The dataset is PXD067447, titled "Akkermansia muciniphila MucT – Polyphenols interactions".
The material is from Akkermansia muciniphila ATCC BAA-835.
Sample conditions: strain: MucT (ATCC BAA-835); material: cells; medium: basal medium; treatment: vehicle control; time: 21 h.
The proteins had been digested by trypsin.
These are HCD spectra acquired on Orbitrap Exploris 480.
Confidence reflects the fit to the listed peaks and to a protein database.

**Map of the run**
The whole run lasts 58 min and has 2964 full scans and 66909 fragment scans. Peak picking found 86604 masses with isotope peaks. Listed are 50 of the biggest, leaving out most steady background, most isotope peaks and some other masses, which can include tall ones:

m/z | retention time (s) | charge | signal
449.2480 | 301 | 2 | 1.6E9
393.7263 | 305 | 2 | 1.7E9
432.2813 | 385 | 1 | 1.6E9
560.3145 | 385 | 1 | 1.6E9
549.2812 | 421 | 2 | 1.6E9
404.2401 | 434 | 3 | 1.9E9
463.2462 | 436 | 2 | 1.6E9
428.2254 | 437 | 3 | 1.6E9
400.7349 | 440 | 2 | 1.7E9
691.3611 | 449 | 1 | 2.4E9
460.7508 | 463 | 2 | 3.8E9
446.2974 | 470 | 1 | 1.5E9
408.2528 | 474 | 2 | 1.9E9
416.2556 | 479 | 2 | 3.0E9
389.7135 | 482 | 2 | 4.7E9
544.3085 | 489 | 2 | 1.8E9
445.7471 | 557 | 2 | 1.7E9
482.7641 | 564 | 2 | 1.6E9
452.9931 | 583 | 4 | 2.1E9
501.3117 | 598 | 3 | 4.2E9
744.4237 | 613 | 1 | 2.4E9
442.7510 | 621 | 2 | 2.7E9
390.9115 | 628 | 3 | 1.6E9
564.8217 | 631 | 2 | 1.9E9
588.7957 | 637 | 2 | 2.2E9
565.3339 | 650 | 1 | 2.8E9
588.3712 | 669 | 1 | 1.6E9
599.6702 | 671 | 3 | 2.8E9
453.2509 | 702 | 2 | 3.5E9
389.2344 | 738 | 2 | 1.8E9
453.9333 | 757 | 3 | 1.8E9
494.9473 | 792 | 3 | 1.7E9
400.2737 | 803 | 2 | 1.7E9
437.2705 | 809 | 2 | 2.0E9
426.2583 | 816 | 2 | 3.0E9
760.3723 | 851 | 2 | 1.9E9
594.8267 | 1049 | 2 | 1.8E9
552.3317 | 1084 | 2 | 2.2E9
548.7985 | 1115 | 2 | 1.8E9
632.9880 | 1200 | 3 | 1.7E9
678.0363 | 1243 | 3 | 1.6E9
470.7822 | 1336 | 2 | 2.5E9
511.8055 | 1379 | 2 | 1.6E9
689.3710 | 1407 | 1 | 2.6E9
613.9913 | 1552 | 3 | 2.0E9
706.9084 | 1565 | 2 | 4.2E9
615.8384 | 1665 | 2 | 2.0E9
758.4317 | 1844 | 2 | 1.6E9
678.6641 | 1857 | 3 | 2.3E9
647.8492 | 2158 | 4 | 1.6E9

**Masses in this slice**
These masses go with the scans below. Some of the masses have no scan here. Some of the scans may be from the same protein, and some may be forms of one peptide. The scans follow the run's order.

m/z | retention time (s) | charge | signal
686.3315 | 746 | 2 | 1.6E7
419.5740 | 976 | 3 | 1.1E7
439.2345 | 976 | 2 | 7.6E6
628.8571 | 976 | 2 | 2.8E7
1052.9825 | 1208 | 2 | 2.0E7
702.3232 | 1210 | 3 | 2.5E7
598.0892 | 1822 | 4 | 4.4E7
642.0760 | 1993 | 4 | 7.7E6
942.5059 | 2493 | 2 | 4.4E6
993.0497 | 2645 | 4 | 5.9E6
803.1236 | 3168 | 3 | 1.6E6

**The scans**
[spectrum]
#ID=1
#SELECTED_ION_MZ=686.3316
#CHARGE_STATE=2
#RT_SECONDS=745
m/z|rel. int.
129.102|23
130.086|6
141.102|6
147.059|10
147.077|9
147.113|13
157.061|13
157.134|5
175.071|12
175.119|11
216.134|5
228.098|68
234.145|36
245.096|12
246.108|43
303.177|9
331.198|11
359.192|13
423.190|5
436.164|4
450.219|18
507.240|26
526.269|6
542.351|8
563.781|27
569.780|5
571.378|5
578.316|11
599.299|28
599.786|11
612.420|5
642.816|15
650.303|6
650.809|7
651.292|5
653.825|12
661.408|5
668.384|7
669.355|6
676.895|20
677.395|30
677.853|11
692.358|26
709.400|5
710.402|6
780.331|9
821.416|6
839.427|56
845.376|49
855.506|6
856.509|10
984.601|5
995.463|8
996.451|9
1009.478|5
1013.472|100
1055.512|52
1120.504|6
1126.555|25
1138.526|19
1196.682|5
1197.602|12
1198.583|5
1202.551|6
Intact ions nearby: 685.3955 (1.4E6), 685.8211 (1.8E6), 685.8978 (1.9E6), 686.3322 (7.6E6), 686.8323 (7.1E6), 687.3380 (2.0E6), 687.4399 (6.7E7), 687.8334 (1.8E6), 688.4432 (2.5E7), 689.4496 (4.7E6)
Best candidate: no confident match

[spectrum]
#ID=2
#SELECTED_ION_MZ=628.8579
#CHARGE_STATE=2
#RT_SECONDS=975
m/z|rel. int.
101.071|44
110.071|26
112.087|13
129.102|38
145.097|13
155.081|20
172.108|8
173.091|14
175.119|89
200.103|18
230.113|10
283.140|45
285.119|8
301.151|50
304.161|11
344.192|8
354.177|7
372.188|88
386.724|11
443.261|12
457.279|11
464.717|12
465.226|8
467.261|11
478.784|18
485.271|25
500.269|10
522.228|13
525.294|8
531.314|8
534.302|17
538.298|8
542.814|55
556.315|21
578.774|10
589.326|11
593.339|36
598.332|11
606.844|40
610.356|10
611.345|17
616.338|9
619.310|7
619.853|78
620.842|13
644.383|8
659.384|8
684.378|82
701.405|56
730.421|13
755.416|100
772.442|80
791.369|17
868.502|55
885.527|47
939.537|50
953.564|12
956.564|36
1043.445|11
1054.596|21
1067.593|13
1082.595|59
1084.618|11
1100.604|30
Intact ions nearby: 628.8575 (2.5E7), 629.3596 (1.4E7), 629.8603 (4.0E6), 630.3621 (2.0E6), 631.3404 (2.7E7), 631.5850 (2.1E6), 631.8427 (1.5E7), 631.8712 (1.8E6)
Best candidate: ATQALAGALRER
Reliability: 0.99
Protein: Beta-lactamase domain protein (Amuc_0238, B2UMD2)
Fragment assignments: {"101.071": "Q immonium", "112.087": "R-NH3 immonium", "145.097": "a2", "155.081": "b2-H2O", "172.108": "QA-CO internal", "173.091": "b2", "175.119": "y1", "200.103": "QA internal", "230.113": "TQ internal", "283.140": "b3-H2O", "301.151": "b3", "304.161": "y2", "344.192": "a4", "354.177": "b4-H2O", "372.188": "b4", "386.724": "y7^2", "457.279": "a5", "467.261": "b5-H2O", "478.784": "y9^2", "485.271": "b5", "534.302": "y10-NH3^2", "538.298": "b6-H2O", "542.814": "y10^2", "556.315": "b6", "593.339": "y11^2", "619.853": "precursor-H2O^2", "644.383": "y5", "701.405": "y6", "755.416": "y7-NH3", "772.442": "y7", "868.502": "y8-NH3", "885.527": "y8", "939.537": "y9-NH3", "956.564": "y9", "1054.596": "a11", "1067.593": "y10-NH3", "1082.595": "b11", "1084.618": "y10"}

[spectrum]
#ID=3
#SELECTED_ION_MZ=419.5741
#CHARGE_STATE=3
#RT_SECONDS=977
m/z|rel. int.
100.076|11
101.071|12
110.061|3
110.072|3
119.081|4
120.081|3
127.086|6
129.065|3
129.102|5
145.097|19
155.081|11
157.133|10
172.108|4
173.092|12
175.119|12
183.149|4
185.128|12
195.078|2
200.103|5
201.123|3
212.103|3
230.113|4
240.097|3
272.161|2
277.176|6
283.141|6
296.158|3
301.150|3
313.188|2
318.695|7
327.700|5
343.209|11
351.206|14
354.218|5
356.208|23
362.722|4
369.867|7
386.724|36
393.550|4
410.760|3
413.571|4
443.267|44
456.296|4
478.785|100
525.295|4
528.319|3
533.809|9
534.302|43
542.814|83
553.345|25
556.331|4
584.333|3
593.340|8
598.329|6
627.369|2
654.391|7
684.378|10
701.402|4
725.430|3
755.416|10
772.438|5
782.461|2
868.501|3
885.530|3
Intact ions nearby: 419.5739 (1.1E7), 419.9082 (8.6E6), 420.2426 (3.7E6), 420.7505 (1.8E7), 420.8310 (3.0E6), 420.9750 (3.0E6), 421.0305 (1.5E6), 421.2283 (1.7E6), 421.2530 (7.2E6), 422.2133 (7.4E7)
The same neutral mass as scan 2, at another charge and at about the same time. The peaks in common include that scan's y1, y6, y7, y7^2, y8, y9^2, y10^2 and y11^2.
Best candidate: ATQALAGALRER
Reliability: 0.99
Protein: Beta-lactamase domain protein (Amuc_0238, B2UMD2)
Fragment assignments: {"101.071": "Q immonium", "129.065": "AG internal", "145.097": "a2", "155.081": "b2-H2O", "172.108": "QA-CO internal", "173.092": "b2", "175.119": "y1", "200.103": "QA internal", "212.103": "TQ-H2O internal", "230.113": "TQ internal", "283.141": "b3-H2O", "301.150": "b3", "313.188": "QAL internal", "351.206": "y6^2", "386.724": "y7^2", "413.571": "precursor-H2O^3", "443.267": "y8^2", "478.785": "y9^2", "533.809": "y10-H2O^2", "534.302": "y10-NH3^2", "542.814": "y10^2", "584.333": "y11-H2O^2", "593.340": "y11^2", "701.402": "y6", "755.416": "y7-NH3", "772.438": "y7", "868.501": "y8-NH3", "885.530": "y8"}
Probably co-isolated: LATPIPAR/2 at m/z 419.76, with b2 185.128, y3 343.209, y4 456.296, y5 553.345, y6 654.391, y7 725.430

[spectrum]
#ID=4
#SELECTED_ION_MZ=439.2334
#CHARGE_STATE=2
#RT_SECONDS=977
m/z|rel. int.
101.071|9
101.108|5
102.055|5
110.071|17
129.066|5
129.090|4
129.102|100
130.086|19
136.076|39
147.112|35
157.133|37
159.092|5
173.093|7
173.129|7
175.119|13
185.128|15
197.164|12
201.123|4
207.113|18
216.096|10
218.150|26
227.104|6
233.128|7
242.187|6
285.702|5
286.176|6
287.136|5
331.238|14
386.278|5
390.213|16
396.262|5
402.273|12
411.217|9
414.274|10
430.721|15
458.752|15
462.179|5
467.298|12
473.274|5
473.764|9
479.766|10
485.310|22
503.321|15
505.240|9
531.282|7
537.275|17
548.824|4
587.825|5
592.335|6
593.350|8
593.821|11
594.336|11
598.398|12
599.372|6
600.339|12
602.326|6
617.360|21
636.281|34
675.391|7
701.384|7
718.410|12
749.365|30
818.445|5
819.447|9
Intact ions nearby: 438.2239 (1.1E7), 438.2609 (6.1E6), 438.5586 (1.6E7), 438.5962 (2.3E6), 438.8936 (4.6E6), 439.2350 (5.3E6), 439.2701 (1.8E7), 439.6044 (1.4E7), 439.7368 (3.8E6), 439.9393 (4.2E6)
Best candidate: KIMDGWK
Reliability: 0.99
Protein: Beta-lactamase domain protein (Amuc_0238, B2UMD2)
Fragment assignments: {"101.108": "a1", "129.102": "y1-H2O", "130.086": "y1-NH3", "147.112": "y1", "159.092": "W immonium", "242.187": "b2", "390.213": "y3", "430.721": "precursor-NH3^2", "505.240": "y4", "636.281": "y5", "749.365": "y6"}
Probably co-isolated: ALKTALTNTAIAK/3 at m/z 439.27, with b2 185.128, y2 218.150, y4 402.273, b4 414.274, b5 485.310, y5 503.321, y6 617.360, y7 718.410

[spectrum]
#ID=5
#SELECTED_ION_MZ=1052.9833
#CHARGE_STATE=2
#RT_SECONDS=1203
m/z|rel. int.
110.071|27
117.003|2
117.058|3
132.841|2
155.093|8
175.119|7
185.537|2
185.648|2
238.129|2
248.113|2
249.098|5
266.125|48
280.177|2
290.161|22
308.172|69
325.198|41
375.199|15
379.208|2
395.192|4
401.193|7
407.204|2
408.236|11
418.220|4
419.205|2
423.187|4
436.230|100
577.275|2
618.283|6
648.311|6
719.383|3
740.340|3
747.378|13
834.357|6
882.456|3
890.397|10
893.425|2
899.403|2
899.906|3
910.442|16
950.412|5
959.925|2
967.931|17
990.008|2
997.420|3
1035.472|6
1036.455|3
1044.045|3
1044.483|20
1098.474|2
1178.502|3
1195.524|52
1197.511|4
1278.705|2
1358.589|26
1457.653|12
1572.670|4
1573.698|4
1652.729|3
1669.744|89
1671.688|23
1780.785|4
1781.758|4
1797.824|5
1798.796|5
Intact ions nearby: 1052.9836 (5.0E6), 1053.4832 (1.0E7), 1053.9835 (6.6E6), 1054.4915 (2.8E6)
Best candidate: GIHQPDVYPTYSEQDAER
Reliability: 0.99
Protein: Beta-lactamase domain protein (Amuc_0238, B2UMD2)
Fragment assignments: {"110.071": "H immonium", "175.119": "y1", "238.129": "HQ-CO internal", "266.125": "HQ internal", "280.177": "a3", "290.161": "b3-H2O", "308.172": "b3", "375.199": "y3", "379.208": "IHQ internal", "408.236": "a4", "418.220": "b4-H2O", "419.205": "b4-NH3", "436.230": "b4", "618.283": "y5", "648.311": "b6", "719.383": "a7", "747.378": "b7", "834.357": "y7", "890.397": "y15-H2O^2", "899.403": "y15^2", "899.906": "y15^2 iso1", "910.442": "b8", "967.931": "y16^2", "997.420": "y8", "1098.474": "y9", "1178.502": "y10-NH3", "1195.524": "y10", "1358.589": "y11", "1457.653": "y12", "1572.670": "y13", "1669.744": "y14"}

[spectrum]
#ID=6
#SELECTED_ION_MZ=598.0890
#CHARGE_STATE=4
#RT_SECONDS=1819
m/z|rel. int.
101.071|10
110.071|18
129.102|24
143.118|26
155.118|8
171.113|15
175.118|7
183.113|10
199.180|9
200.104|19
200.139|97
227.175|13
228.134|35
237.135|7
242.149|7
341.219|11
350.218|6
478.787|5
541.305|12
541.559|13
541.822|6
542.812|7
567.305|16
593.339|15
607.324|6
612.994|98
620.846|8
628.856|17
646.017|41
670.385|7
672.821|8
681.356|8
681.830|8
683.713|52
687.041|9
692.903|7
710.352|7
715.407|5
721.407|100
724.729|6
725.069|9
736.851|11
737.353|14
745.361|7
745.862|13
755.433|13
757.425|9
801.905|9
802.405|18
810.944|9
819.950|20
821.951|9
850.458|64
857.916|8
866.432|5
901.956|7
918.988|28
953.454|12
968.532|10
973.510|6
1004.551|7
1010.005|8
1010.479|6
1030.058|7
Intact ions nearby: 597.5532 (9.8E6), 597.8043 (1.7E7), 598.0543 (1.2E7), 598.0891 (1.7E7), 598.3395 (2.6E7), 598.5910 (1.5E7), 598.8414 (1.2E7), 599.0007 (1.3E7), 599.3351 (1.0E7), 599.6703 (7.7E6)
Relative to scan 2, the neutral mass is about 1132.63 Da heavier. Shared peaks include that scan's y1, y9^2, y10^2 and y11^2.
Best candidate: NIILVHGEEKATQALAGALRER
Reliability: 0.99
Protein: Beta-lactamase domain protein (Amuc_0238, B2UMD2)
Fragment assignments: {"101.071": "Q immonium", "110.071": "H immonium", "175.118": "y1", "199.180": "II-CO internal", "200.104": "QA internal", "200.139": "a2", "227.175": "II internal", "228.134": "b2", "237.135": "VH internal", "242.149": "LAG internal", "341.219": "b3", "350.218": "LVH internal", "478.787": "y9^2", "541.305": "y20^4", "541.559": "y20^4 iso1", "542.812": "y10^2", "567.305": "y16^3", "593.339": "y11^2", "612.994": "y17^3", "628.856": "y12^2", "646.017": "y18^3", "683.713": "y19^3", "692.903": "y13^2", "721.407": "y20^3", "757.425": "y14^2", "821.951": "y15^2", "850.458": "y16^2", "918.988": "y17^2", "968.532": "y18^2"}

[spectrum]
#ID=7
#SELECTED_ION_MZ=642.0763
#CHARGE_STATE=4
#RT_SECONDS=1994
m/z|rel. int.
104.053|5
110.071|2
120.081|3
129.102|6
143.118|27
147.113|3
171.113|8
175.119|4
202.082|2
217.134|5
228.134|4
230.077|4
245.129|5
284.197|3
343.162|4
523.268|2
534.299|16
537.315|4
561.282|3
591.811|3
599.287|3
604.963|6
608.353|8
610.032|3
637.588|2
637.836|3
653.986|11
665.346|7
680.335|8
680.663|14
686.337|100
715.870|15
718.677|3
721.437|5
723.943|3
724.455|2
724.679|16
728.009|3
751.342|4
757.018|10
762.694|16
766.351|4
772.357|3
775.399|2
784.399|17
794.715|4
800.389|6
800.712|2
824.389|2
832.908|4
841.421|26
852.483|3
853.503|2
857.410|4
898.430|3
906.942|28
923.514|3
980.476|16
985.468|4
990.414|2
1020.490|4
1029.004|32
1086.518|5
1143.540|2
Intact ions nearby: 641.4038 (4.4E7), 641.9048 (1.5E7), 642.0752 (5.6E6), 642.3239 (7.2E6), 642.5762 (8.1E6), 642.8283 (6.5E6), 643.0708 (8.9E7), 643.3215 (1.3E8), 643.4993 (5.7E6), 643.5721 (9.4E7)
Best candidate: MDKQSTDHKEETLVAMLASFRK
Reliability: 0.90
Protein: Uncharacterized protein (Amuc_0460, B2UNI6)
Fragment assignments: {"104.053": "M immonium", "110.071": "H immonium", "120.081": "F immonium", "129.102": "y1-H2O", "147.113": "y1", "217.134": "y3-NH3^2", "537.315": "y4", "608.353": "y5", "721.437": "y6", "772.357": "b13^2", "852.483": "y7", "857.410": "b15^2", "923.514": "y8"}

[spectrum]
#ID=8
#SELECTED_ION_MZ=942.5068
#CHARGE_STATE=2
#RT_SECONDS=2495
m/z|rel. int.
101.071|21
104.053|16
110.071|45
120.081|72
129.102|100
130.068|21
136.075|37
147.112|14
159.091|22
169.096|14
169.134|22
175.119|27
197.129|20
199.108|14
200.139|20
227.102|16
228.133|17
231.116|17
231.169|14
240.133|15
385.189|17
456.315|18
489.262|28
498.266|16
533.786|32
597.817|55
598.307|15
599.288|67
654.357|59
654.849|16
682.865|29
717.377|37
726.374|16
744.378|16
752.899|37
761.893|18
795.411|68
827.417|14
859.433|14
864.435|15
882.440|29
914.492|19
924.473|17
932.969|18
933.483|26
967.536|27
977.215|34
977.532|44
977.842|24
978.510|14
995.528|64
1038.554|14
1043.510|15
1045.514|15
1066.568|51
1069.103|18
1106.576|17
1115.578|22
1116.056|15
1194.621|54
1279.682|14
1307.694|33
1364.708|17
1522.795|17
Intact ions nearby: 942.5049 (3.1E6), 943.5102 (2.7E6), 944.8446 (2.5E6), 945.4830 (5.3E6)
Best candidate: ERQANPVSIAQLGSAMVL
Reliability: 0.99
Protein: Beta-lactamase domain protein (Amuc_0238, B2UMD2)
Fragment assignments: {"101.071": "Q immonium", "104.053": "M immonium", "169.134": "PV-CO internal", "197.129": "PV internal", "231.116": "MV internal", "231.169": "y2", "489.262": "b9-H2O^2", "498.266": "b9^2", "533.786": "b10^2", "597.817": "b11^2", "599.288": "b5", "654.357": "b12^2", "682.865": "b13^2", "717.377": "b14-H2O^2", "726.374": "b14^2", "752.899": "b15-H2O^2", "761.893": "b15^2", "795.411": "b7", "827.417": "b16^2", "864.435": "b8-H2O", "882.440": "b8", "933.483": "precursor-H2O^2", "967.536": "a9", "978.510": "b9-NH3", "995.528": "b9", "1066.568": "b10", "1194.621": "b11", "1307.694": "b12", "1364.708": "b13", "1522.795": "b15"}

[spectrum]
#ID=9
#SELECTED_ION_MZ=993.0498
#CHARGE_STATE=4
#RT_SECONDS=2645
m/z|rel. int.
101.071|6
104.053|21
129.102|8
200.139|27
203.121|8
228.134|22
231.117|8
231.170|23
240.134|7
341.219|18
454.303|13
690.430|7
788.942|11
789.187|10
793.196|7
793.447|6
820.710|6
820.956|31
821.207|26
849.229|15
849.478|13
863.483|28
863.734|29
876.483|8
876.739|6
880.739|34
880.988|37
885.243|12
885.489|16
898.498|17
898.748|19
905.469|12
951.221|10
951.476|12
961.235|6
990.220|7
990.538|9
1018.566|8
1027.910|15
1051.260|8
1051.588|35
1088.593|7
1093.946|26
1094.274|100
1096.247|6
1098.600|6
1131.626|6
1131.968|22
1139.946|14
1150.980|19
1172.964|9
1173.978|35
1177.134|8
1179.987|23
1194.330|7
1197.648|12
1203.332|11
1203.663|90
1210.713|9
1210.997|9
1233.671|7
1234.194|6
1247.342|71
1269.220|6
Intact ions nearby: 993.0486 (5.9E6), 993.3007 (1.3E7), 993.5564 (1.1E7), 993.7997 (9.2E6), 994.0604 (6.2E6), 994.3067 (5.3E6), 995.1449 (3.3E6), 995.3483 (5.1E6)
Best candidate: NIILVHGEEKATQALAGALRERQANPVSIAQLGSAMVL
Reliability: 0.90
Protein: Beta-lactamase domain protein (Amuc_0238, B2UMD2)
Fragment assignments: {"101.071": "Q immonium", "104.053": "M immonium", "200.139": "a2", "228.134": "b2", "231.170": "y2", "341.219": "b3", "454.303": "b4", "690.430": "b6", "876.483": "b8", "1051.260": "b30^3", "1093.946": "b31^3", "1131.626": "b32^3", "1131.968": "b32^3 iso1", "1203.332": "b35^3"}

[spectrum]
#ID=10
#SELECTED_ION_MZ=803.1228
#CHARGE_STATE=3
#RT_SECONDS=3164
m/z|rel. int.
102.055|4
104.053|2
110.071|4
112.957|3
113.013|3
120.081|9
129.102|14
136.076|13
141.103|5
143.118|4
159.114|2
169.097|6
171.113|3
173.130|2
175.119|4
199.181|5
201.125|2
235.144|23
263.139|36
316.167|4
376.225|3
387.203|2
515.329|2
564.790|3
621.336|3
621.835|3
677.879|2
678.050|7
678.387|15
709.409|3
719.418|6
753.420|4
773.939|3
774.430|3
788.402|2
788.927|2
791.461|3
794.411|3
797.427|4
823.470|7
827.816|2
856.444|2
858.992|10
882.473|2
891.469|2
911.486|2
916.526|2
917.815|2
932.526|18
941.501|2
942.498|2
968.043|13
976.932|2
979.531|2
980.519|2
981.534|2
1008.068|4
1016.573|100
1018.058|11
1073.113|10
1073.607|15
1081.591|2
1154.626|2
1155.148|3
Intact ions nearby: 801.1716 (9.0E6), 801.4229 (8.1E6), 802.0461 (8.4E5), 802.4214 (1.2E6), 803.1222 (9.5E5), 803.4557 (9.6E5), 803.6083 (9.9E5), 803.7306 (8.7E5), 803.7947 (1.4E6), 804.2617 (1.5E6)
Best candidate: VYIPAFAVERTQQLLYLLNR
Reliability: 0.99
Protein: Beta-lactamase domain protein (Amuc_0238, B2UMD2)
Fragment assignments: {"102.055": "E immonium", "120.081": "F immonium", "136.076": "Y immonium", "141.103": "PA-CO internal", "143.118": "AV-CO internal", "169.097": "PA internal", "171.113": "AV internal", "175.119": "y1", "235.144": "a2", "263.139": "b2", "316.167": "PAF internal", "376.225": "b3", "387.203": "PAFA internal", "515.329": "y4", "678.050": "y17^3", "678.387": "y5", "709.409": "y11^2", "773.939": "y12^2", "823.470": "y13^2", "858.992": "y14^2", "932.526": "y15^2", "968.043": "y16^2", "1008.068": "y17-NH3^2", "1016.573": "y17^2", "1073.113": "y18^2", "1073.607": "y18^2 iso1"}

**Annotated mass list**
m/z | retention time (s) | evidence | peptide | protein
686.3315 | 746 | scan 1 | no label | -
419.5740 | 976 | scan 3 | ATQALAGALRER | Beta-lactamase domain protein (B2UMD2)
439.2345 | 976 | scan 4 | KIMDGWK | Beta-lactamase domain protein (B2UMD2)
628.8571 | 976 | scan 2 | ATQALAGALRER | Beta-lactamase domain protein (B2UMD2)
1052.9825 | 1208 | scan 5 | GIHQPDVYPTYSEQDAER | Beta-lactamase domain protein (B2UMD2)
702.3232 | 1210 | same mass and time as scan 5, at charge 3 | GIHQPDVYPTYSEQDAER | Beta-lactamase domain protein (B2UMD2)
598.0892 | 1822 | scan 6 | NIILVHGEEKATQALAGALRER | Beta-lactamase domain protein (B2UMD2)
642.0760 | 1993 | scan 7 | MDKQSTDHKEETLVAMLASFRK | Uncharacterized protein (B2UNI6)
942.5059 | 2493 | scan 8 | ERQANPVSIAQLGSAMVL | Beta-lactamase domain protein (B2UMD2)
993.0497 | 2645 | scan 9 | NIILVHGEEKATQALAGALRERQANPVSIAQLGSAMVL | Beta-lactamase domain protein (B2UMD2)
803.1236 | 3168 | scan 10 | VYIPAFAVERTQQLLYLLNR | Beta-lactamase domain protein (B2UMD2)

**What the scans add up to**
- Scans 2, 3, 4, 5, 6, 8, 9 and 10: 7 peptides of Beta-lactamase domain protein (Amuc_0238, B2UMD2). These scans cover residues 119-136, 248-267, 382-388 and 431-468 of its 468 residues.